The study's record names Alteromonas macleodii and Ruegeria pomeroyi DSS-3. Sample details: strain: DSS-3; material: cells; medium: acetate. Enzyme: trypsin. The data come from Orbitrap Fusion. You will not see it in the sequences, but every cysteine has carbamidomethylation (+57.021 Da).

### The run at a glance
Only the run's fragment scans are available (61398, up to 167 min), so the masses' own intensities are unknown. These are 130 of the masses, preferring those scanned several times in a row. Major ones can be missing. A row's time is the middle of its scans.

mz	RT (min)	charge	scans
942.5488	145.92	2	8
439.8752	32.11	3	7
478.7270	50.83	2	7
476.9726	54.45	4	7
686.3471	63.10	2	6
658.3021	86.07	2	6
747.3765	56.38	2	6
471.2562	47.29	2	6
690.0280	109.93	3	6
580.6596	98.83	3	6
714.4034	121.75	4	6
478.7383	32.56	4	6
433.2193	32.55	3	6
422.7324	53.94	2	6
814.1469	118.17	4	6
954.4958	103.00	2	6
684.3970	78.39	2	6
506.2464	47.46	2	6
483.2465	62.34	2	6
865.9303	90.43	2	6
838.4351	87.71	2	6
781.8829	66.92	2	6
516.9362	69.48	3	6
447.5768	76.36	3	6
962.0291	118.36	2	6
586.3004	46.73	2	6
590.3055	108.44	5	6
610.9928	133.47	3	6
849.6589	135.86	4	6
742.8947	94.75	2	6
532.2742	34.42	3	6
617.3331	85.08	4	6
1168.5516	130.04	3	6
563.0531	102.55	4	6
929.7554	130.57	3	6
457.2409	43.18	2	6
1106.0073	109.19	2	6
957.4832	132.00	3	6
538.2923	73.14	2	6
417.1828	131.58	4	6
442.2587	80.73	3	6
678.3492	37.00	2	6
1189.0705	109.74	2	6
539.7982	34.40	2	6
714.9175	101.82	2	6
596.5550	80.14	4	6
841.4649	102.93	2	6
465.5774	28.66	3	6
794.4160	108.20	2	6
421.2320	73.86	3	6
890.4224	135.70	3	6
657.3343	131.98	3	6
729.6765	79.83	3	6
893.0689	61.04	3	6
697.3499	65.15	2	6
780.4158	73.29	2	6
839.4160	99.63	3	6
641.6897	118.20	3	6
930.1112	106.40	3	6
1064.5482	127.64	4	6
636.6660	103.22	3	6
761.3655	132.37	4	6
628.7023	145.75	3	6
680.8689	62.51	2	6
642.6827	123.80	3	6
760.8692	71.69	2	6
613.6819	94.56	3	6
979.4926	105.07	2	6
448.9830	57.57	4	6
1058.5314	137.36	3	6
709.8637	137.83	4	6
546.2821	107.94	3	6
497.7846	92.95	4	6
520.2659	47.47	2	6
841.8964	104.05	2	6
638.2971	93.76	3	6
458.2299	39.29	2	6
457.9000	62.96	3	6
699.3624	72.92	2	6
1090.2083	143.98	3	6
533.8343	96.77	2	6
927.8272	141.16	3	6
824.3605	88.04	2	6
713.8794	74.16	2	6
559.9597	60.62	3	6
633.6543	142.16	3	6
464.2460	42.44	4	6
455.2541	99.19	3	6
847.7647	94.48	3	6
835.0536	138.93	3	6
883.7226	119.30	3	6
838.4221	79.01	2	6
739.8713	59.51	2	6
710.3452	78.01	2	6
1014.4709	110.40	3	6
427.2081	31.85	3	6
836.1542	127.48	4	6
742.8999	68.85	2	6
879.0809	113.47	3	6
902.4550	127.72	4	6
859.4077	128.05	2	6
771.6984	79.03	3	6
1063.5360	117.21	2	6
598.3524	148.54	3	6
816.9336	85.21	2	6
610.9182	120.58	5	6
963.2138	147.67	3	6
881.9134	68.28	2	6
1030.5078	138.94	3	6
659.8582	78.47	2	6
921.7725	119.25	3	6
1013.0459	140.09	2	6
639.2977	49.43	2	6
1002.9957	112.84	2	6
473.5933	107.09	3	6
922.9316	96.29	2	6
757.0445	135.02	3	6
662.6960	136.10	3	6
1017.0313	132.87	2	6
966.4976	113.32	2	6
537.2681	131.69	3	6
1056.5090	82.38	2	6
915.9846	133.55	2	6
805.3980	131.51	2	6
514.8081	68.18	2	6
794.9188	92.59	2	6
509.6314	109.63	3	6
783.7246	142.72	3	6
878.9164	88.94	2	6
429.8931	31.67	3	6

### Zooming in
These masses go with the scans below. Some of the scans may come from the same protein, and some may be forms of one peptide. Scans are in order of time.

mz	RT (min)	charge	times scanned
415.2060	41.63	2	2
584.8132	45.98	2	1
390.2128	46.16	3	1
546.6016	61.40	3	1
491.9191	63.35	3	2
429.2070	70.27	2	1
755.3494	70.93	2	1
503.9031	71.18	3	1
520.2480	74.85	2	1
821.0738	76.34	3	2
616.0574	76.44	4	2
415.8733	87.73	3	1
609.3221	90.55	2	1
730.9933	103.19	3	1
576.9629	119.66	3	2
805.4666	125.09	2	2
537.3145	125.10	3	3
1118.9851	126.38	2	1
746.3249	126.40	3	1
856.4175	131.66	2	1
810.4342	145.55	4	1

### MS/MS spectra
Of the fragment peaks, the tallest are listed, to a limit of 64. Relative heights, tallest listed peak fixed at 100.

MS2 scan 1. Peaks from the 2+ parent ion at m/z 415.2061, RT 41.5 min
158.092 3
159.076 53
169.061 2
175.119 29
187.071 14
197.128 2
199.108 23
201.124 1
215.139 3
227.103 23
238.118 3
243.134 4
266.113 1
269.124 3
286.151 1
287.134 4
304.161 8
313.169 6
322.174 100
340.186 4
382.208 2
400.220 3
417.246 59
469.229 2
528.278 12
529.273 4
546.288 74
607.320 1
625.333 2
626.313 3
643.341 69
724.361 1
Identified fragments: 175.119 = y1 +R; 304.161 = y2 +E; 417.246 = y3 +L; 546.288 = y4 +E; 643.341 = y5 +P; 322.174 = y5++; 187.071 = b2 +DA; 158.092 = y1-NH3; 286.151 = y2-H2O; 287.134 = y2-NH3; 400.220 = y3-NH3; 528.278 = y4-H2O; 625.333 = y5-H2O; 626.313 = y5-NH3; 313.169 = y5-H2O++; 169.061 = b2-H2O; 266.113 = b3-H2O; 159.076 = a2; 199.108 = int. PE-CO; 215.139 = int. EL-CO; 227.103 = int. PE; 243.134 = int. EL; 340.186 = int. PEL; 469.229 = int. PELE
Proposed peptide: DAPELER
P(correct): 99%
Runners-up: none

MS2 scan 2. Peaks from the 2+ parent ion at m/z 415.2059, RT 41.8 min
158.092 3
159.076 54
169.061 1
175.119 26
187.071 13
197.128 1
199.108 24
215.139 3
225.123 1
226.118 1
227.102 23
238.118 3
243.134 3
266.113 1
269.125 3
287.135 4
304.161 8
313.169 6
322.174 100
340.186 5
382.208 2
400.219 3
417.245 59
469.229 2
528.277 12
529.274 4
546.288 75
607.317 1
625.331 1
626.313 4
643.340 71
Same precursor as scan 1 and at about the same time. Shared peaks include scan 1's b2, y1, y2, y3, y4, y5 and y5++.
Identified fragments: 175.119 = y1 +R; 304.161 = y2 +E; 417.245 = y3 +L; 546.288 = y4 +E; 643.340 = y5 +P; 322.174 = y5++; 187.071 = b2 +DA; 158.092 = y1-NH3; 287.135 = y2-NH3; 400.219 = y3-NH3; 528.277 = y4-H2O; 625.331 = y5-H2O; 626.313 = y5-NH3; 313.169 = y5-H2O++; 169.061 = b2-H2O; 266.113 = b3-H2O; 159.076 = a2; 199.108 = int. PE-CO; 215.139 = int. EL-CO; 225.123 = int. EL-H2O; 227.102 = int. PE; 243.134 = int. EL; 340.186 = int. PEL; 469.229 = int. PELE
Proposed peptide: DAPELER
P(correct): 99%
Runners-up: none

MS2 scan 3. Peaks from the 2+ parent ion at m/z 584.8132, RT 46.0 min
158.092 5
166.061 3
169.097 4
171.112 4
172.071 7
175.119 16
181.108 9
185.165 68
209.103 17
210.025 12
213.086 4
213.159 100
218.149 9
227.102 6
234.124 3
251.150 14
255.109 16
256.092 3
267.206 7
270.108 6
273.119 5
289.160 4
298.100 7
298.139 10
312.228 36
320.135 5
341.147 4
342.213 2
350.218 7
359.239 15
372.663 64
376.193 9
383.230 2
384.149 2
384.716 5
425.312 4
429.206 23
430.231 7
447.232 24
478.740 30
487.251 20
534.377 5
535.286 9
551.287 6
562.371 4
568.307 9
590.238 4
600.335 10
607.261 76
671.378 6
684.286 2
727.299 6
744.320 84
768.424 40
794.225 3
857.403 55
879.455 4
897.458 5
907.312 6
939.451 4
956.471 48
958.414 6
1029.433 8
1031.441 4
Identified fragments: 175.119 = y1 +R; 289.160 = y3 +GG; 376.193 = y4 +S; 447.232 = y5 +A; 607.261 = y6 +C; 744.320 = y7 +H; 372.663 = y7++; 857.403 = y8 +L; 429.206 = y8++; 956.471 = y9 +V; 478.740 = y9++; 535.286 = y10++ +I; 213.159 = b2 +VI; 312.228 = b3 +V; 425.312 = b4 +L; 562.371 = b5 +H; 158.092 = y1-NH3; 590.238 = y6-NH3; 727.299 = y7-NH3; 939.451 = y9-NH3; 185.165 = a2; 534.377 = a5; 251.150 = int. LH; 350.218 = int. VLH
Proposed peptide: VIVLHCASGGR
P(correct): 99%
Runners-up: none
Likely also present: NGTEPALGPDAK, 2+, precursor 585.29. Ions: 172.071 = b2; 218.149 = y2; 273.119 = b3; 430.231 = y4; 487.251 = y5; 600.335 = y6; 768.424 = y8

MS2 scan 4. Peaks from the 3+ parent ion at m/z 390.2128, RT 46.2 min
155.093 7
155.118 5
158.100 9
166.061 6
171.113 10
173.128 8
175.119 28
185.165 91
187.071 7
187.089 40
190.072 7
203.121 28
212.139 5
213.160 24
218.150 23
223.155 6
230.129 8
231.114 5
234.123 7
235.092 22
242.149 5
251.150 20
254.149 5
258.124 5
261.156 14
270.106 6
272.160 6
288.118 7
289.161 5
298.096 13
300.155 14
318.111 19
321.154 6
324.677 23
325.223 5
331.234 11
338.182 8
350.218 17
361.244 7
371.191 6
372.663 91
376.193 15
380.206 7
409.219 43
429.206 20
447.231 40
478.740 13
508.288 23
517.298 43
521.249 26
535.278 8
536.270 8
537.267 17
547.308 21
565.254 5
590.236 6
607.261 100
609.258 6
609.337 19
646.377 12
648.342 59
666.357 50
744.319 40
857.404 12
Same neutral mass as scan 3, in a different charge state and at about the same time. The peaks in common include scan 3's y5, y6, y7, y7++, y8, y8++, y9++ and y10++.
Identified fragments: 175.119 = y1 +R; 289.161 = y3 +GG; 376.193 = y4 +S; 447.231 = y5 +A; 607.261 = y6 +C; 744.319 = y7 +H; 372.663 = y7++; 857.404 = y8 +L; 429.206 = y8++; 478.740 = y9++ +V; 535.278 = y10++ +I; 213.160 = b2 +VI; 590.236 = y6-NH3; 185.165 = a2; 223.155 = int. LH-CO; 251.150 = int. LH; 298.096 = int. HC; 350.218 = int. VLH
Proposed peptide: VIVLHCASGGR
P(correct): 99%
Runners-up: none

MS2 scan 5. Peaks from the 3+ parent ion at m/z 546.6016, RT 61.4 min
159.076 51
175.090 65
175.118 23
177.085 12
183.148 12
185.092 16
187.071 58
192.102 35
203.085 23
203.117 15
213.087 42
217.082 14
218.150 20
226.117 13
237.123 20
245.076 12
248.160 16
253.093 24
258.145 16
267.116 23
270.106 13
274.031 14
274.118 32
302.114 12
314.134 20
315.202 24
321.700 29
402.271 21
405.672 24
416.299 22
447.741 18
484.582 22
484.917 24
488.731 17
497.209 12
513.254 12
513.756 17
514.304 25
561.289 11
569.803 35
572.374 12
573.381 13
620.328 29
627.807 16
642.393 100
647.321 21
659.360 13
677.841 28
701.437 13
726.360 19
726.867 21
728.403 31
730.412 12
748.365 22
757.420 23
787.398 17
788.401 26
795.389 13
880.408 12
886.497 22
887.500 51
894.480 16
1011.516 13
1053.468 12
Identified fragments: 416.299 = y3 +LRK; 642.393 = y5 +PE; 321.700 = y5++; 757.420 = y6 +D; 894.480 = y7 +H; 447.741 = y7++; 569.803 = y9++ +PF; 620.328 = y10++ +T; 677.841 = y11++ +D; 726.360 = y12++ +P; 484.582 = y12+++; 187.071 = b2 +AD; 561.289 = y9-NH3++; 159.076 = a2; 314.134 = int. PDT; 484.917 = y12+++ 13C; 726.867 = y12++ 13C
Proposed peptide: ADPDTPFHDPELRK
P(correct): 99%
Runners-up: none

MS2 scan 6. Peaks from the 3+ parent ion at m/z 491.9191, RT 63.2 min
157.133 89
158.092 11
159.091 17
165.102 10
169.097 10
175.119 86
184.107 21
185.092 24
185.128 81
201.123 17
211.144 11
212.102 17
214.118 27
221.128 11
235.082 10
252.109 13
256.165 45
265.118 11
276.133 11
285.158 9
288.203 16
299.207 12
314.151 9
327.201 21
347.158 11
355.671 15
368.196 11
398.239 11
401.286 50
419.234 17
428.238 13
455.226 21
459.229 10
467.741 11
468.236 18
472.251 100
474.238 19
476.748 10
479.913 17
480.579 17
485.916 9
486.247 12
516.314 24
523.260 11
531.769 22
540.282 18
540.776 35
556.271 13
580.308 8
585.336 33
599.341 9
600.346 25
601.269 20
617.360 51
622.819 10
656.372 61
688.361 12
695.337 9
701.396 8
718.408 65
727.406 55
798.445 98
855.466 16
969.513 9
Identified fragments: 175.119 = y1 +R; 288.203 = y2 +I; 401.286 = y3 +L; 516.314 = y4 +D; 617.360 = y5 +T; 718.408 = y6 +T; 855.466 = y7 +H; 428.238 = y7++; 969.513 = y8 +N; 622.819 = y10++ +FQ; 158.092 = y1-NH3; 419.234 = y7-H2O++; 476.748 = y8-NH3++; 540.282 = y9-H2O++; 540.776 = y9-NH3++; 212.102 = b2-H2O; 601.269 = b5-H2O; 485.916 = precursor-H2O+++; 486.247 = precursor-NH3+++
Proposed peptide: QTFQNHTTDLIR
P(correct): 99%
Runners-up: none
Likely also present: ALAAALPAER, 2+, precursor 491.79. Ions: 185.128 = b2; 256.165 = b3; 327.201 = b4; 398.239 = b5; 472.251 = y4; 585.336 = y5; 656.372 = y6; 727.406 = y7; 798.445 = y8

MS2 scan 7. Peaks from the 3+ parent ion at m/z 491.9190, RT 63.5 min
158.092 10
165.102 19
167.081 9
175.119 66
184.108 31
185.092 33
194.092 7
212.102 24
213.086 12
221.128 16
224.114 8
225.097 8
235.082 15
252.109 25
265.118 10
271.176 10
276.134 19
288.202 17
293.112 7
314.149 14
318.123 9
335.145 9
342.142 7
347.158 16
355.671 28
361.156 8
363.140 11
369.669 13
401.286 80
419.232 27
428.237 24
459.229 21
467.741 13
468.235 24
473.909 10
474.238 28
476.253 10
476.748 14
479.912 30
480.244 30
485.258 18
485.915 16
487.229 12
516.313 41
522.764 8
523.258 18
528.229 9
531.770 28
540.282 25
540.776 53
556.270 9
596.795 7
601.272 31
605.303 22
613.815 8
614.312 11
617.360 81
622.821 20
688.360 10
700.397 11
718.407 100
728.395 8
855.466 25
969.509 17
The same precursor as scan 6 and at about the same time. Recurring here: scan 6's y3, y4, y5, y6, y7, y7++, y8 and y10++.
Identified fragments: 175.119 = y1 +R; 288.202 = y2 +I; 401.286 = y3 +L; 516.313 = y4 +D; 617.360 = y5 +T; 718.407 = y6 +T; 855.466 = y7 +H; 428.237 = y7++; 969.509 = y8 +N; 485.258 = y8++; 622.821 = y10++ +FQ; 158.092 = y1-NH3; 271.176 = y2-NH3; 700.397 = y6-H2O; 419.232 = y7-H2O++; 476.253 = y8-H2O++; 476.748 = y8-NH3++; 540.282 = y9-H2O++; 540.776 = y9-NH3++; 613.815 = y10-H2O++; 614.312 = y10-NH3++; 212.102 = b2-H2O; 213.086 = b2-NH3; 487.229 = b4-H2O; 601.272 = b5-H2O; 369.669 = b6-H2O++; 528.229 = b9-H2O++; 485.915 = precursor-H2O+++; 224.114 = int. NH-CO; 252.109 = int. NH; 276.134 = int. FQ
Proposed peptide: QTFQNHTTDLIR
P(correct): 99%
Runners-up: none

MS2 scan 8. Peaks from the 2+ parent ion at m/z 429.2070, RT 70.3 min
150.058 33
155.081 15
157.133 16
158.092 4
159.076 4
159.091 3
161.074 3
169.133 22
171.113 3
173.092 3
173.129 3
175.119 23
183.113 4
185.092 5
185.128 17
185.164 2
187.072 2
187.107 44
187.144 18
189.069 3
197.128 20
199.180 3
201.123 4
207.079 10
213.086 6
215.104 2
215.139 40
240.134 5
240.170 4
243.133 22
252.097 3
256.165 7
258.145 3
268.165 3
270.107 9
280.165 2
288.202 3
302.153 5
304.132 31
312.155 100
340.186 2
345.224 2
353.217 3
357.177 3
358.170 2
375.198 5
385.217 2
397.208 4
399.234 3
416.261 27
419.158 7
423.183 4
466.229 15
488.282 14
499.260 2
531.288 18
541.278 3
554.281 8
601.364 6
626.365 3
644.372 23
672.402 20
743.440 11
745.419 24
Identified fragments: 150.058 = y1 +M; 207.079 = y2 +G; 304.132 = y3 +P; 419.158 = y4 +D; 243.133 = b2 +IE; 340.186 = b3 +P; 554.281 = b5 +VD; 189.069 = y2-H2O; 215.139 = a2; 270.107 = int. DPG; 312.155 = int. PVD; 466.229 = int. PVDPG
Proposed peptide: IEPVDPGM
P(correct): 99%
Runners-up: none
Likely also present: LAALLAER, 2+, precursor 428.77. Ions: 175.119 = y1; 185.128 = b2; 256.165 = b3; 375.198 = y3; 488.282 = y4; 601.364 = y5; 672.402 = y6; 743.440 = y7

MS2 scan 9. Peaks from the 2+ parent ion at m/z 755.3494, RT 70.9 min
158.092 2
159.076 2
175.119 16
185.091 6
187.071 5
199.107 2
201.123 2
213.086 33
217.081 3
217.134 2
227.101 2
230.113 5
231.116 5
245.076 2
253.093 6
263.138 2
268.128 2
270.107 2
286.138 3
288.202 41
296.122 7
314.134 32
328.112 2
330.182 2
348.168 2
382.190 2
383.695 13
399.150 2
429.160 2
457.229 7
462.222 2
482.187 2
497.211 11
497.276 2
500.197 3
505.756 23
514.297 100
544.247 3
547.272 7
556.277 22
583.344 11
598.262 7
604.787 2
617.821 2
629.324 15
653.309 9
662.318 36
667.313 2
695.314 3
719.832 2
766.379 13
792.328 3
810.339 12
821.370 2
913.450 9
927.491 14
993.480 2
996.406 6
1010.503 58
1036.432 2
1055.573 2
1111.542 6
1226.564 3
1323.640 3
Relative to scan 5, the neutral mass is about 128.10 Da lighter. The peaks in common include scan 5's b2. Shifted by that mass, divided by the ion's charge: scan 5's y3 to 288.202 (y2 here), y5 to 514.297 (y4 here), y6 to 629.324 (y5 here), y7 to 766.379 (y6 here), y7++ to 383.695 (y6++ here).
Identified fragments: 175.119 = y1 +R; 288.202 = y2 +L; 514.297 = y4 +PE; 629.324 = y5 +D; 766.379 = y6 +H; 383.695 = y6++; 913.450 = y7 +F; 457.229 = y7++; 1010.503 = y8 +P; 505.756 = y8++; 1111.542 = y9 +T; 556.277 = y9++; 1323.640 = y11 +PD; 662.318 = y11++; 719.832 = y12++ +D; 187.071 = b2 +AD; 399.150 = b4 +PD; 500.197 = b5 +T; 996.406 = b9; 158.092 = y1-NH3; 993.480 = y8-NH3; 547.272 = y9-H2O++; 604.787 = y10-H2O++; 653.309 = y11-H2O++; 482.187 = b5-H2O; 159.076 = a2; 185.091 = int. DP-CO; 199.107 = int. TP; 213.086 = int. DP; 217.081 = int. DT; 227.101 = int. PE; 253.093 = int. HD; 296.122 = int. PDT-H2O; 314.134 = int. PDT; 328.112 = int. DPD; 429.160 = int. DPDT; 497.211 = int. PFHD; 695.314 = int. PDTPFH
Proposed peptide: ADPDTPFHDPELR
P(correct): 99%
Runners-up: none

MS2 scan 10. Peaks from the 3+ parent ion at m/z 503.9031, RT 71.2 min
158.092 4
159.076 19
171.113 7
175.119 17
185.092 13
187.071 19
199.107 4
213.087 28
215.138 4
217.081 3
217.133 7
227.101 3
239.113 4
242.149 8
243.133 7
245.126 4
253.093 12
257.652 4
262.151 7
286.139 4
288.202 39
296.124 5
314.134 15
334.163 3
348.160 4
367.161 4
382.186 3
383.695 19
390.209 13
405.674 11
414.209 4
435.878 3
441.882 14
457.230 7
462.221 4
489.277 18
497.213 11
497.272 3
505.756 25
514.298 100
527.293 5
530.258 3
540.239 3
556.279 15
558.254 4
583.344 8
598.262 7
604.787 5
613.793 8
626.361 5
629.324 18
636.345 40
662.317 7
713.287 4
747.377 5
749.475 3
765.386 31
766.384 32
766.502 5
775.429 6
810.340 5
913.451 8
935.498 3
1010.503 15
Same neutral mass as scan 9, at another charge and at about the same time. The peaks in common include that scan's y6, y6++, y7, y7++, y8, y8++, y9++ and y11++.
Identified fragments: 175.119 = y1 +R; 288.202 = y2 +L; 514.298 = y4 +PE; 257.652 = y4++; 629.324 = y5 +D; 766.384 = y6 +H; 383.695 = y6++; 913.451 = y7 +F; 457.230 = y7++; 1010.503 = y8 +P; 505.756 = y8++; 556.279 = y9++ +T; 613.793 = y10++ +D; 662.317 = y11++ +P; 441.882 = y11+++; 187.071 = b2 +AD; 158.092 = y1-NH3; 497.272 = y4-NH3; 604.787 = y10-H2O++; 159.076 = a2; 171.113 = int. TP-CO; 185.092 = int. DP-CO; 199.107 = int. TP; 213.087 = int. DP; 215.138 = int. EL-CO; 217.081 = int. DT; 217.133 = int. PF-CO; 227.101 = int. PE; 243.133 = int. EL; 245.126 = int. PF; 253.093 = int. HD; 296.124 = int. PDT-H2O; 314.134 = int. PDT; 382.186 = int. PFH; 497.213 = int. PFHD; 558.254 = int. PDTPF
Proposed peptide: ADPDTPFHDPELR
P(correct): 99%
Runners-up: none

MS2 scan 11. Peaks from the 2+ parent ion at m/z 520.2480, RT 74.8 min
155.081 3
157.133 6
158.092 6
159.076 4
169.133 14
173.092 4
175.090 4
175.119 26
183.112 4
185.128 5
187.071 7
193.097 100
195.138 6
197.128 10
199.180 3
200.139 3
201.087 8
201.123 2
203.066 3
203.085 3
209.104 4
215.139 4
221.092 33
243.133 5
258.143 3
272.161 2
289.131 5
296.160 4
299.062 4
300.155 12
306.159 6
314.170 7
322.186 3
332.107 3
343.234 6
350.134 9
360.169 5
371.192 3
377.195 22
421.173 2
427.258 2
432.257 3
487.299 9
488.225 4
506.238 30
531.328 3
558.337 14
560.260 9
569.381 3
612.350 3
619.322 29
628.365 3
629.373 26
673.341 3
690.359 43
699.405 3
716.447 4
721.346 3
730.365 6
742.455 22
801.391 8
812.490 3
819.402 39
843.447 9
Identified fragments: 175.119 = y1 +R; 306.159 = y2 +M; 377.195 = y3 +A; 506.238 = y4 +E; 619.322 = y5 +L; 690.359 = y6 +A; 819.402 = y7 +E; 221.092 = b2 +GY; 350.134 = b3 +E; 421.173 = b4 +A; 158.092 = y1-NH3; 289.131 = y2-NH3; 360.169 = y3-NH3; 488.225 = y4-H2O; 801.391 = y7-H2O; 193.097 = a2; 157.133 = int. AL-CO; 173.092 = int. EA-CO; 175.090 = int. AM-CO; 185.128 = int. AL; 201.087 = int. EA; 203.085 = int. AM; 215.139 = int. LE-CO; 243.133 = int. LE; 296.160 = int. EAL-H2O; 314.170 = int. EAL
Proposed peptide: GYEALEAMR
P(correct): 99%
Runners-up: none

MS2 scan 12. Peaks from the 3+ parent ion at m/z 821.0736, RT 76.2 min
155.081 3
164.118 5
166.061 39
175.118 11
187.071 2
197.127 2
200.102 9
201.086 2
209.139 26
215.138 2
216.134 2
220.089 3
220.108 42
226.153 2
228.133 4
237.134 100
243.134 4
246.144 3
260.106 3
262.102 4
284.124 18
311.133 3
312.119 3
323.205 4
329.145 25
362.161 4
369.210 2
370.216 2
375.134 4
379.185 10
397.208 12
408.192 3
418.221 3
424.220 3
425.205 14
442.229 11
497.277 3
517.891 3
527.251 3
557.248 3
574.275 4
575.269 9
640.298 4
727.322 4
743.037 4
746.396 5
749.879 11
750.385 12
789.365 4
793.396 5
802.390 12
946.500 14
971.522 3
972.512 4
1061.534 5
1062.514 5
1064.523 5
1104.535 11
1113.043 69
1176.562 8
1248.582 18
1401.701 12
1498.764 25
Identified fragments: 175.118 = y1 +R; 418.221 = y3 +GW; 746.396 = y6 +TQV; 946.500 = y8 +SI; 1061.534 = y9 +D; 1176.562 = y10 +D; 1401.701 = y12 +PK; 1498.764 = y13 +P; 749.879 = y13++; 793.396 = y14++ +S; 1064.523 = y19++; 1113.043 = y20++ +P; 237.134 = b2 +VH; 1104.535 = y20-NH3++; 209.139 = a2; 155.081 = int. PG; 187.071 = int. GE; 197.127 = int. IT-H2O; 215.138 = int. IT; 226.153 = int. PK; 228.133 = int. QV; 243.134 = int. EI; 284.124 = int. PGE; 323.205 = int. PPK; 397.208 = int. PGEI; 750.385 = y13++ 13C
Proposed peptide: VHPGEIENSPPKDDSITQVGWR
P(correct): 99%
Runners-up: none

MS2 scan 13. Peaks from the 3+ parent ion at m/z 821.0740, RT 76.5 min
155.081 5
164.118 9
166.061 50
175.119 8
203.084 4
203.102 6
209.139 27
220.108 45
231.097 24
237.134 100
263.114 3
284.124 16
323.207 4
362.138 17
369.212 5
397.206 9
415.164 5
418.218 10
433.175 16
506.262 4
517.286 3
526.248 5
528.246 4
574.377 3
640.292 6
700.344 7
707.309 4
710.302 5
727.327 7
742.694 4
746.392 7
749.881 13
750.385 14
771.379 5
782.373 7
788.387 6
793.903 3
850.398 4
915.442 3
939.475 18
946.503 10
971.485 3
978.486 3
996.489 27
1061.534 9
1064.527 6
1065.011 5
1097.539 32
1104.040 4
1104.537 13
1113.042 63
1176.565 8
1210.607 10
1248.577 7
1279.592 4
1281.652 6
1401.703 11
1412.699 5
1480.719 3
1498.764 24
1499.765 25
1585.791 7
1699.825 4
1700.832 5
Same precursor as scan 12 and at about the same time. Recurring here: that scan's y6, y8, y9, y10, y12, y13, y13++ and y20++.
Identified fragments: 175.119 = y1 +R; 418.218 = y3 +GW; 517.286 = y4 +V; 746.392 = y6 +TQ; 946.503 = y8 +SI; 1061.534 = y9 +D; 1176.565 = y10 +D; 1401.703 = y12 +PK; 1498.764 = y13 +P; 749.881 = y13++; 1585.791 = y14 +S; 1699.825 = y15 +N; 971.485 = y17++ +IE; 1113.042 = y20++ +PGE; 237.134 = b2 +VH; 1104.040 = y20-H2O++; 1104.537 = y20-NH3++; 209.139 = a2; 155.081 = int. PG; 284.124 = int. PGE; 323.207 = int. PPK; 397.206 = int. PGEI; 526.248 = int. PGEIE; 640.292 = int. PGEIEN; 750.385 = y13++ 13C; 1499.765 = y13 13C; 1700.832 = y15 13C
Proposed peptide: VHPGEIENSPPKDDSITQVGWR
P(correct): 99%
Runners-up: none
Likely also present: TEMALTGPAAGHDLMK, 2+, precursor 821.90. Ions: 231.097 = b2; 362.138 = b3; 433.175 = b4; 506.262 = y4; 700.344 = y6; 771.379 = y7; 939.475 = y9; 996.489 = y10; 1097.539 = y11; 1281.652 = y13; 1412.699 = y14

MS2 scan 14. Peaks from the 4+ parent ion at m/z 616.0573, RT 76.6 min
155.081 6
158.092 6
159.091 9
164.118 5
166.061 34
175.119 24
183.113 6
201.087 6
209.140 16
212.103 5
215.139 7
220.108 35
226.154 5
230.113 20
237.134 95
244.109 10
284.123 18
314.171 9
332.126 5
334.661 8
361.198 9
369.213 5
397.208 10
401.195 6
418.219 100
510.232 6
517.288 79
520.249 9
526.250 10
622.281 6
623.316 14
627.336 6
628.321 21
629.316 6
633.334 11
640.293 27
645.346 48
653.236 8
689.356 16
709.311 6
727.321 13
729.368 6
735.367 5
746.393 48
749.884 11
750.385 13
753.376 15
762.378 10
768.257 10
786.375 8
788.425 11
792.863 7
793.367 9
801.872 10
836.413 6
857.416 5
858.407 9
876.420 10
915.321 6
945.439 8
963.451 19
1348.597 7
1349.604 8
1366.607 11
The same neutral mass as scan 13, in a different charge state and at about the same time. Shared peaks include scan 13's b2, y1, y3, y4, y6 and y13++.
Identified fragments: 175.119 = y1 +R; 361.198 = y2 +W; 418.219 = y3 +G; 517.288 = y4 +V; 645.346 = y5 +Q; 746.393 = y6 +T; 749.884 = y13++; 237.134 = b2 +VH; 520.249 = b5 +PGE; 633.334 = b6 +I; 762.378 = b7 +E; 876.420 = b8 +N; 963.451 = b9 +S; 801.872 = b15++; 858.407 = b16++ +I; 158.092 = y1-NH3; 401.195 = y3-NH3; 628.321 = y5-NH3; 729.368 = y6-NH3; 945.439 = b9-H2O; 792.863 = b15-H2O++; 209.140 = a2; 155.081 = int. PG; 212.103 = int. TQ-H2O; 215.139 = int. IT; 226.154 = int. PK; 230.113 = int. TQ; 244.109 = int. GW; 284.123 = int. PGE; 397.208 = int. PGEI; 526.250 = int. PGEIE; 640.293 = int. PGEIEN; 159.091 = W immonium; 750.385 = y13++ 13C; 793.367 = b15-H2O++ 13C
Proposed peptide: VHPGEIENSPPKDDSITQVGWR
P(correct): 99%
Runners-up: none
Likely also present: AHATEIYAAFDGCCEK, 3+, precursor 614.93. Ions: 510.232 = b5; 623.316 = b6; 653.236 = y5; 786.375 = b7; 857.416 = b8

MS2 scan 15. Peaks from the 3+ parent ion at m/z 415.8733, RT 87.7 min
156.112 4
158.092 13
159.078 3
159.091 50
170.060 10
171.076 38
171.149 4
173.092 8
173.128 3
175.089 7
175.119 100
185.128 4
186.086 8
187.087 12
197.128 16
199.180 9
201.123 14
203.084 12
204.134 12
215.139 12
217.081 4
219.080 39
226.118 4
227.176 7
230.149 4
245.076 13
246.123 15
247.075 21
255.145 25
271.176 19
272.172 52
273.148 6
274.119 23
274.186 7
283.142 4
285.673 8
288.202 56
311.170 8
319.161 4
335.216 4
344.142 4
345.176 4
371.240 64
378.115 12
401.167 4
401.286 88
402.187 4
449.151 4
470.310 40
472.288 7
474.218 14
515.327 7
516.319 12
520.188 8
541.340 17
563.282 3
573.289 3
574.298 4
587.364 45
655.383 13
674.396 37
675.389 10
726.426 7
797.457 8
Identified fragments: 175.119 = y1 +R; 272.172 = y2 +P; 371.240 = y3 +V; 470.310 = y4 +V; 541.340 = y5 +A; 271.176 = y5++; 655.383 = y6 +N; 726.426 = y7 +A; 797.457 = y8 +A; 247.075 = b2 +DM; 378.115 = b3 +M; 449.151 = b4 +A; 520.188 = b5 +A; 158.092 = y1-NH3; 255.145 = y2-NH3; 219.080 = a2; 175.089 = int. MA-CO; 186.086 = int. AN; 197.128 = int. VP; 203.084 = int. MA; 274.119 = int. MAA
Proposed peptide: DMMAAANAVVPR
P(correct): 99%
Runners-up: none

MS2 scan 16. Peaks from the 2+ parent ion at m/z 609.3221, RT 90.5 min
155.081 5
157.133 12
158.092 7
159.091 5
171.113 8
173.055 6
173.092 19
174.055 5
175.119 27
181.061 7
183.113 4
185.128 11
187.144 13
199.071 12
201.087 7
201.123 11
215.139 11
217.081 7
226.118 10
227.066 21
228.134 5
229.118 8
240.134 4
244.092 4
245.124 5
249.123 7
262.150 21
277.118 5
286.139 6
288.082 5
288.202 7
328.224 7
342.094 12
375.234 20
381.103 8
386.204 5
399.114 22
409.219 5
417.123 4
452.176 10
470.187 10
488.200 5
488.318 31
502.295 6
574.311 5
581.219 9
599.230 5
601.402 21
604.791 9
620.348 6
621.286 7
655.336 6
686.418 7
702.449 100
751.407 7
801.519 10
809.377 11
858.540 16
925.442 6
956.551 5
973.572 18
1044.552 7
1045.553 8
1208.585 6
Identified fragments: 175.119 = y1 +R; 262.150 = y2 +S; 375.234 = y3 +I; 488.318 = y4 +L; 601.402 = y5 +L; 702.449 = y6 +T; 801.519 = y7 +V; 858.540 = y8 +G; 973.572 = y9 +D; 417.123 = b4; 158.092 = y1-NH3; 245.124 = y2-NH3; 227.066 = b2-H2O; 342.094 = b3-H2O; 399.114 = b4-H2O; 599.230 = b6-H2O; 217.081 = a2; 173.055 = int. DG; 183.113 = int. VT-H2O; 187.144 = int. TL-CO; 201.123 = int. VT; 215.139 = int. TL; 288.082 = int. DDG; 328.224 = int. TLL
Proposed peptide: EDDGVTLLISR
P(correct): 99%
Runners-up: none

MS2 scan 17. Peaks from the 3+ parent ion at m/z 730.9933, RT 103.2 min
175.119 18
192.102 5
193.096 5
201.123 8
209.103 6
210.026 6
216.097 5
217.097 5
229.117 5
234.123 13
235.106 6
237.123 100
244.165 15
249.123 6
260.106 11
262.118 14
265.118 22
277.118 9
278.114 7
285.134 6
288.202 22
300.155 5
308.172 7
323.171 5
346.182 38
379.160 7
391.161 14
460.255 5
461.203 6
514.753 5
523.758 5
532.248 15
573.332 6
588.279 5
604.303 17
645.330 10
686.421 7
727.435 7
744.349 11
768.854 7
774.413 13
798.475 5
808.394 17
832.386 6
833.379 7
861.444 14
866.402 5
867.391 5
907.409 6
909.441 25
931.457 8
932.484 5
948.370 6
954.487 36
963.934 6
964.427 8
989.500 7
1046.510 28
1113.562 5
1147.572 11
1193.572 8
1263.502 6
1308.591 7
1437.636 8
Identified fragments: 175.119 = y1 +R; 346.182 = y3 +GN; 532.248 = y5 +AD; 645.330 = y6 +I; 323.171 = y6++; 808.394 = y7 +Y; 909.441 = y8 +T; 1046.510 = y9 +H; 523.758 = y9++; 1193.572 = y10 +F; 1308.591 = y11 +D; 1437.636 = y12 +E; 768.854 = y13++ +V; 833.379 = y14++ +E; 963.934 = y16++ +NF; 265.118 = b2 +TY; 379.160 = b3 +N; 514.753 = y9-H2O++; 588.279 = y10-H2O++; 237.123 = a2; 201.123 = int. EV-CO; 229.117 = int. EV; 234.123 = int. NF-CO; 249.123 = int. FE-CO; 262.118 = int. NF; 277.118 = int. FE; 278.114 = int. YN; 285.134 = int. FH; 300.155 = int. IAD; 391.161 = int. NFE; 964.427 = y16++ 13C
Proposed peptide: TYNFEVEDFHTYIADGNR
P(correct): 99%
Runners-up: none

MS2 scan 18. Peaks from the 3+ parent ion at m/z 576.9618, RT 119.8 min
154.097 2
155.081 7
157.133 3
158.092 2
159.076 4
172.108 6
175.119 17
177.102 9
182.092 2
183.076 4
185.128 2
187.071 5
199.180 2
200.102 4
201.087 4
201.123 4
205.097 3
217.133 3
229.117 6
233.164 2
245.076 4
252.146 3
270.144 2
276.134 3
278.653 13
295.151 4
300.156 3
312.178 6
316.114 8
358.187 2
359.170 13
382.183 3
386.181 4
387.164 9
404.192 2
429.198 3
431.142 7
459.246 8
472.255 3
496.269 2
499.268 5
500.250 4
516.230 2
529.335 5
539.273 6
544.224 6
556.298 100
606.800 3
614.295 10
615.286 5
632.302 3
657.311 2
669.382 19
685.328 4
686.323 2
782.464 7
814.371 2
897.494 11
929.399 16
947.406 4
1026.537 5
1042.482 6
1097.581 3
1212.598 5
Identified fragments: 175.119 = y1 +R; 312.178 = y2 +H; 459.246 = y3 +F; 556.298 = y4 +P; 278.653 = y4++; 669.382 = y5 +L; 782.464 = y6 +L; 897.494 = y7 +D; 1026.537 = y8 +E; 1097.581 = y9 +A; 1212.598 = y10 +D; 606.800 = y10++; 200.102 = b2 +QA; 404.192 = b4 +GF; 632.302 = b6 +ID; 947.406 = b9 +AED; 158.092 = y1-NH3; 295.151 = y2-NH3; 539.273 = y4-NH3; 182.092 = b2-H2O; 183.076 = b2-NH3; 386.181 = b4-H2O; 387.164 = b4-NH3; 499.268 = b5-H2O; 500.250 = b5-NH3; 614.295 = b6-H2O; 685.328 = b7-H2O; 814.371 = b8-H2O; 929.399 = b9-H2O; 1042.482 = b10-H2O; 172.108 = a2; 159.076 = int. DA-CO; 177.102 = int. GF-CO; 187.071 = int. DA; 201.087 = int. AE; 201.123 = int. ID-CO; 205.097 = int. GF; 229.117 = int. ID; 245.076 = int. ED; 276.134 = int. AGF; 300.156 = int. IDA; 316.114 = int. DAE; 382.183 = int. PFH; 429.198 = int. IDAE; 431.142 = int. DAED
Proposed peptide: QAGFIDAEDLLPFHR
P(correct): 99%
Runners-up: none

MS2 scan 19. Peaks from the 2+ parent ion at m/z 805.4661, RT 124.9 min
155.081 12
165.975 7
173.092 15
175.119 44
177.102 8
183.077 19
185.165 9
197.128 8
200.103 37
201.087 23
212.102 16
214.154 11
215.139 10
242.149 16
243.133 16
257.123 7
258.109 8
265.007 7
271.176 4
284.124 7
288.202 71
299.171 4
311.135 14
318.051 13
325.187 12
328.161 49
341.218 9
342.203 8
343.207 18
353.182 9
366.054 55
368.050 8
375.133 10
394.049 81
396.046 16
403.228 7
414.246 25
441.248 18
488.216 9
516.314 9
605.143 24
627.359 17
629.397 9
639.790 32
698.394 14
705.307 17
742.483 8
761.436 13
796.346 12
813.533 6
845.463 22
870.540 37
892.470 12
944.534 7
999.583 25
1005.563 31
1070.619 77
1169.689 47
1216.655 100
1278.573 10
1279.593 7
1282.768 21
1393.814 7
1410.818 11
Identified fragments: 175.119 = y1 +R; 288.202 = y2 +L; 403.228 = y3 +D; 516.314 = y4 +L; 629.397 = y5 +L; 742.483 = y6 +L; 870.540 = y8 +GA; 999.583 = y9 +E; 1070.619 = y10 +A; 1169.689 = y11 +V; 1282.768 = y12 +L; 1410.818 = y13 +Q; 200.103 = b2 +AQ; 328.161 = b3 +Q; 441.248 = b4 +L; 271.176 = y2-NH3; 1393.814 = y13-NH3; 761.436 = y14-NH3++; 183.077 = b2-NH3; 311.135 = b3-NH3; 173.092 = int. AE-CO; 201.087 = int. AE; 214.154 = int. QL-CO; 242.149 = int. QL; 257.123 = int. QQ; 258.109 = int. AEG; 341.218 = int. QLV; 342.203 = int. LLD
Proposed peptide: AQQLVAEGALLLDLR
P(correct): 99%
Runners-up: none

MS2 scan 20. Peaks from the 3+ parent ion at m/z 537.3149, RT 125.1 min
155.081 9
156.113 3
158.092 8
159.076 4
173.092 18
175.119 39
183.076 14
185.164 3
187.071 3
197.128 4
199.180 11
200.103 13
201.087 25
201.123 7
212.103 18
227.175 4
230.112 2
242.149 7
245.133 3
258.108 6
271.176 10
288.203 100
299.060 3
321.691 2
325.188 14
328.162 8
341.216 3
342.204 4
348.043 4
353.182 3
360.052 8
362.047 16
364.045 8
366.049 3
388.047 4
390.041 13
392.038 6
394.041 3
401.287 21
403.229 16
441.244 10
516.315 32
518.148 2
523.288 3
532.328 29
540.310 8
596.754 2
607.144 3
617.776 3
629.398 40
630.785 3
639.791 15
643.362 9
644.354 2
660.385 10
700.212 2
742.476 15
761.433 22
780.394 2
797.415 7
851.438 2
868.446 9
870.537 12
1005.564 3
Same neutral mass as scan 19, at another charge and at about the same time. The peaks in common include that scan's b4, y1, y2, y3, y4, y5, y6 and y8.
Identified fragments: 175.119 = y1 +R; 288.203 = y2 +L; 403.229 = y3 +D; 516.315 = y4 +L; 629.398 = y5 +L; 742.476 = y6 +L; 870.537 = y8 +GA; 200.103 = b2 +AQ; 328.162 = b3 +Q; 441.244 = b4 +L; 540.310 = b5 +V; 797.415 = b8 +AEG; 868.446 = b9 +A; 158.092 = y1-NH3; 271.176 = y2-NH3; 761.433 = y14-NH3++; 183.076 = b2-NH3; 523.288 = b5-NH3; 780.394 = b8-NH3; 159.076 = int. EG-CO; 173.092 = int. AE-CO; 187.071 = int. EG; 199.180 = int. LL-CO; 201.087 = int. AE; 227.175 = int. LL; 242.149 = int. QL; 258.108 = int. AEG; 341.216 = int. QLV; 342.204 = int. LLD
Proposed peptide: AQQLVAEGALLLDLR
P(correct): 99%
Runners-up: none

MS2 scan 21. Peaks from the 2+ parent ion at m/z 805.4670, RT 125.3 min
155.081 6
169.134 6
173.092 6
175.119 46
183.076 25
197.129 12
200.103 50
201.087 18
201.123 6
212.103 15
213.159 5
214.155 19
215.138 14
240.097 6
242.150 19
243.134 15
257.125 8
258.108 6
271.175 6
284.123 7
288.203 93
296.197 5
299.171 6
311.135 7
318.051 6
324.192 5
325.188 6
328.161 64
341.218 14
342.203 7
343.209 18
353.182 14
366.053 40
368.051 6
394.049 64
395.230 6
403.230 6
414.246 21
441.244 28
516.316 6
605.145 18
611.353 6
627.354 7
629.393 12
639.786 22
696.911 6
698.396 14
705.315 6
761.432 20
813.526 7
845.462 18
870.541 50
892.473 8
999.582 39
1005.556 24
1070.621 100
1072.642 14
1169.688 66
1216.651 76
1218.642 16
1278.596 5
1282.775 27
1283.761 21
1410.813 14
Same precursor as scan 19 and at about the same time. Recurring here: that scan's y3, y4, y5, y8, y9, y10, y11 and y12.
Identified fragments: 175.119 = y1 +R; 288.203 = y2 +L; 403.230 = y3 +D; 516.316 = y4 +L; 629.393 = y5 +L; 813.526 = y7 +AL; 870.541 = y8 +G; 999.582 = y9 +E; 1070.621 = y10 +A; 1169.688 = y11 +V; 1282.775 = y12 +L; 200.103 = b2 +AQ; 328.161 = b3 +Q; 441.244 = b4 +L; 611.353 = b6 +VA; 271.175 = y2-NH3; 696.911 = y13-H2O++; 761.432 = y14-NH3++; 183.076 = b2-NH3; 311.135 = b3-NH3; 173.092 = int. AE-CO; 201.087 = int. AE; 213.159 = int. LV; 214.155 = int. QL-CO; 240.097 = int. AEG-H2O; 242.150 = int. QL; 257.125 = int. QQ; 258.108 = int. AEG; 341.218 = int. QLV; 342.203 = int. LLD
Proposed peptide: AQQLVAEGALLLDLR
P(correct): 99%
Runners-up: none

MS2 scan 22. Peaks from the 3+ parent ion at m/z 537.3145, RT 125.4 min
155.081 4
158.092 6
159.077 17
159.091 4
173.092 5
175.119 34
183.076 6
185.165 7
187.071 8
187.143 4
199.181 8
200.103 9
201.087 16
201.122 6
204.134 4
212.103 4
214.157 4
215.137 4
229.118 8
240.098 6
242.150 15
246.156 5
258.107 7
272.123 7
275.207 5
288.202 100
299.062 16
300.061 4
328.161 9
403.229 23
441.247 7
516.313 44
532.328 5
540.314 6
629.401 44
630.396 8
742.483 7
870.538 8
Same precursor as scan 20 and at about the same time. The peaks in common include that scan's b5, y1, y2, y3, y4, y5, y6 and y8.
Identified fragments: 175.119 = y1 +R; 288.202 = y2 +L; 403.229 = y3 +D; 516.313 = y4 +L; 629.401 = y5 +L; 742.483 = y6 +L; 870.538 = y8 +GA; 200.103 = b2 +AQ; 328.161 = b3 +Q; 441.247 = b4 +L; 540.314 = b5 +V; 158.092 = y1-NH3; 183.076 = b2-NH3; 159.077 = int. EG-CO; 173.092 = int. AE-CO; 187.071 = int. EG; 201.087 = int. AE; 201.122 = int. LD-CO; 229.118 = int. LD; 240.098 = int. AEG-H2O; 242.150 = int. QL; 258.107 = int. AEG
Proposed peptide: AQQLVAEGALLLDLR
P(correct): 99%
Runners-up: none

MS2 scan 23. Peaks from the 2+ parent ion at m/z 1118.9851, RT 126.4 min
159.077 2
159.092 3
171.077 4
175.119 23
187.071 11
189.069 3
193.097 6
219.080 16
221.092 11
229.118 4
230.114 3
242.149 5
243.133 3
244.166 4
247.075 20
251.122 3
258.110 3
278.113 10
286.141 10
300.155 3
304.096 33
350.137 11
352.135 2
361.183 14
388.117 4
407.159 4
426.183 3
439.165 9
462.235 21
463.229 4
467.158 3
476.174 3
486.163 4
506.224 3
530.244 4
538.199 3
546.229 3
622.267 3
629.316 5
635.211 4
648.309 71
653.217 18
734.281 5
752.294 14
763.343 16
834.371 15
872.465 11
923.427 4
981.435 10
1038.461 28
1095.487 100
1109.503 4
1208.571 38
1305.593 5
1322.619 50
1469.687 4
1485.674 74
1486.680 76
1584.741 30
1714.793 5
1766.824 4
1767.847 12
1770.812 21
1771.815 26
Identified fragments: 175.119 = y1 +R; 361.183 = y3 +GE; 462.235 = y4 +T; 648.309 = y5 +W; 763.343 = y6 +D; 834.371 = y7 +A; 981.435 = y8 +F; 1038.461 = y9 +G; 1095.487 = y10 +G; 1208.571 = y11 +L; 1322.619 = y12 +N; 1485.674 = y13 +Y; 1584.741 = y14 +V; 1770.812 = y16 +GE; 247.075 = b2 +DM; 304.096 = b3 +G; 467.158 = b4 +Y; 653.217 = b6 +GE; 752.294 = b7 +V; 1305.593 = y12-NH3; 635.211 = b6-H2O; 734.281 = b7-H2O; 219.080 = a2; 439.165 = a4; 159.077 = int. TG; 187.071 = int. GE; 189.069 = int. MG; 193.097 = int. GY-CO; 221.092 = int. GY; 229.118 = int. EV; 278.113 = int. YN; 286.141 = int. GEV; 350.137 = int. YGE; 352.135 = int. MGY; 407.159 = int. GYGE; 506.224 = int. EVYN; 159.092 = W immonium; 1486.680 = y13 13C; 1771.815 = y16 13C
Proposed peptide: DMGYGEVYNLGGFADWTGER
P(correct): 99%
Runners-up: none

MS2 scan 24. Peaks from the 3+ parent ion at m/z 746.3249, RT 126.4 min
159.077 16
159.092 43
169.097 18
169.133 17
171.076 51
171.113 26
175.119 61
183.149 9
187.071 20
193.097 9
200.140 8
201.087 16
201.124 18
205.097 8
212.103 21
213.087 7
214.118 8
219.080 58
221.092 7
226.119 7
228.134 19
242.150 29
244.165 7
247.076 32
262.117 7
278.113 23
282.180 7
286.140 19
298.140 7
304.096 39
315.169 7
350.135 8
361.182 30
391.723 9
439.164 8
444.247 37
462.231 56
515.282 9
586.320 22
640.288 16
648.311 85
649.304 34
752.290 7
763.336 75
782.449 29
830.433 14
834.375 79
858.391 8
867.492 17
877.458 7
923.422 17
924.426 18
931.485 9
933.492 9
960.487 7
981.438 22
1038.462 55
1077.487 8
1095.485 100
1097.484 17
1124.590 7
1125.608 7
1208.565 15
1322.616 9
The same neutral mass as scan 23, at another charge and at about the same time. Shared peaks include scan 23's y5, y6, y7, y8, y9, y10, y11 and y12.
Identified fragments: 175.119 = y1 +R; 361.182 = y3 +GE; 462.231 = y4 +T; 648.311 = y5 +W; 763.336 = y6 +D; 834.375 = y7 +A; 981.438 = y8 +F; 1038.462 = y9 +G; 1095.485 = y10 +G; 1208.565 = y11 +L; 1322.616 = y12 +N; 247.076 = b2 +DM; 304.096 = b3 +G; 752.290 = b7; 1077.487 = y10-H2O; 219.080 = a2; 159.077 = int. TG; 171.113 = int. LG; 187.071 = int. GE; 193.097 = int. GY-CO; 200.140 = int. NL-CO; 205.097 = int. GF; 221.092 = int. GY; 228.134 = int. NL; 262.117 = int. GGF; 278.113 = int. YN; 286.140 = int. GEV; 350.135 = int. YGE; 159.092 = W immonium
Proposed peptide: DMGYGEVYNLGGFADWTGER
P(correct): 99%
Runners-up: none

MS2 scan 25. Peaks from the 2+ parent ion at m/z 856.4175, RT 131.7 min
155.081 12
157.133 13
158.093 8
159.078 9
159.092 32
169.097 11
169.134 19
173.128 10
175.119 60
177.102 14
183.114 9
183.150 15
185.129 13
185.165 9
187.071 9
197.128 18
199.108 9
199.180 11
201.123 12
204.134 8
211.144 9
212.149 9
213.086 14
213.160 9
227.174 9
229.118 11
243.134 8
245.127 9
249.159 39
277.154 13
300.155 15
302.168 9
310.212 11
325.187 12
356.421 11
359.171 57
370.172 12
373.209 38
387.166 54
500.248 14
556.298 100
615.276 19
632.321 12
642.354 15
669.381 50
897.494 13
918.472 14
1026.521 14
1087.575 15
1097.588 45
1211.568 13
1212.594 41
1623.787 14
Relative to scan 18, the neutral mass is about 17.04 Da lighter. The peaks in common include scan 18's y1, y4, y5, y7 and y10.
Identified fragments: 175.119 = y1 +R; 556.298 = y4 +PFH; 669.381 = y5 +L; 897.494 = y7 +DL; 1212.594 = y10 +DAE; 387.166 = b4; 500.248 = b5 +I; 615.276 = b6 +D; 158.093 = y1-NH3; 155.081 = a2; 359.171 = a4; 159.078 = int. DA-CO; 183.150 = int. LP-CO; 187.071 = int. DA; 199.180 = int. LL-CO; 201.123 = int. ID-CO; 211.144 = int. LP; 227.174 = int. LL; 229.118 = int. ID; 245.127 = int. PF; 300.155 = int. IDA
Proposed peptide: (pyro)-QAGFIDAEDLLPFHR
P(correct): 90%
Runners-up: none

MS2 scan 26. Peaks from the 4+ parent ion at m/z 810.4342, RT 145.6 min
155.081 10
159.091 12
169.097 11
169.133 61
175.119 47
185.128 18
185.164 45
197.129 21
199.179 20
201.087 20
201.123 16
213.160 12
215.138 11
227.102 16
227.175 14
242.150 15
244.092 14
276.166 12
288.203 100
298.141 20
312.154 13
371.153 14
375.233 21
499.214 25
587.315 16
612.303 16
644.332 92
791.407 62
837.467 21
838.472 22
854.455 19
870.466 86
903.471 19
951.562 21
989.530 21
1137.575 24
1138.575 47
Identified fragments: 175.119 = y1 +R; 276.166 = y2 +T; 375.233 = y3 +V; 587.315 = y5 +PD; 644.332 = y6 +G; 791.407 = y7 +F; 1138.575 = y10 +AEF; 227.175 = b2 +IL; 837.467 = b8; 199.179 = a2; 312.154 = int. DPV; 371.153 = int. PASD; 499.214 = int. PASDQ; 838.472 = b8 13C
Proposed peptide: ILLDPVDAIPASDQILSGPALAEFFGPDVTR with an M+1 precursor
P(correct): 90%
Runners-up: none

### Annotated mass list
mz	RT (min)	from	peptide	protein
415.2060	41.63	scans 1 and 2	DAPELER	Rhodanese-like domain protein (Q5LPA3)
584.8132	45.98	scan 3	VIVLHCASGGR	Rhodanese-like domain protein (Q5LPA3)
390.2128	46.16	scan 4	VIVLHCASGGR	Rhodanese-like domain protein (Q5LPA3)
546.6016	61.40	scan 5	ADPDTPFHDPELRK	Rhodanese-like domain protein (Q5LPA3)
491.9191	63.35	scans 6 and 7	QTFQNHTTDLIR	Type I secretion target repeat protein (Q5LM90)
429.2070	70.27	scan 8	IEPVDPGM	Rhodanese-like domain protein (Q5LPA3)
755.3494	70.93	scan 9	ADPDTPFHDPELR	Rhodanese-like domain protein (Q5LPA3)
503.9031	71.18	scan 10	ADPDTPFHDPELR	Rhodanese-like domain protein (Q5LPA3)
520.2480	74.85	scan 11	GYEALEAMR	DNA-binding protein, putative (Q5LQB2)
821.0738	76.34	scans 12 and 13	VHPGEIENSPPKDDSITQVGWR	Type I secretion target repeat protein (Q5LM90)
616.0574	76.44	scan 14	VHPGEIENSPPKDDSITQVGWR	Type I secretion target repeat protein (Q5LM90)
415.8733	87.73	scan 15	DMMAAANAVVPR	Rhodanese-like domain protein (Q5LPA3)
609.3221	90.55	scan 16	EDDGVTLLISR	DNA-binding protein, putative (Q5LQB2)
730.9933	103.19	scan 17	TYNFEVEDFHTYIADGNR	Type I secretion target repeat protein (Q5LM90)
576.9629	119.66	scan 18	QAGFIDAEDLLPFHR	DNA-binding protein, putative (Q5LQB2)
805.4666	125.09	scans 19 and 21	AQQLVAEGALLLDLR	Rhodanese-like domain protein (Q5LPA3)
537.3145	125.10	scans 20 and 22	AQQLVAEGALLLDLR	Rhodanese-like domain protein (Q5LPA3)
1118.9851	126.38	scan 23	DMGYGEVYNLGGFADWTGER	Rhodanese-like domain protein (Q5LPA3)
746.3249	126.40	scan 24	DMGYGEVYNLGGFADWTGER	Rhodanese-like domain protein (Q5LPA3)
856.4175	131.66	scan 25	(pyro)-QAGFIDAEDLLPFHR	DNA-binding protein, putative (Q5LQB2)
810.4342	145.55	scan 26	ILLDPVDAIPASDQILSGPALAEFFGPDVTR with an M+1 precursor	DNA-binding protein, putative (Q5LQB2)

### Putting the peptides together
- Scans 1, 2, 3, 4, 5, 8, 9, 10, 15, 19, 20, 21, 22, 23 and 24: 8 peptides of Rhodanese-like domain protein (SPO2945, Q5LPA3). These scans cover residues 7-18, 24-45, 64-77, 80-90 and 100-127 of its 127 residues.
- Scans 6, 7, 12, 13, 14 and 17: 3 peptides of Type I secretion target repeat protein (SPO3673, Q5LM90). These scans cover residues 250-261 and 317-356 of its 2164 residues.
- Scans 11, 16, 18, 25 and 26: 4 peptides of DNA-binding protein, putative (SPO2581, Q5LQB2). These scans cover residues 71-101, 143-151, 171-181 and 241-255 of its 265 residues.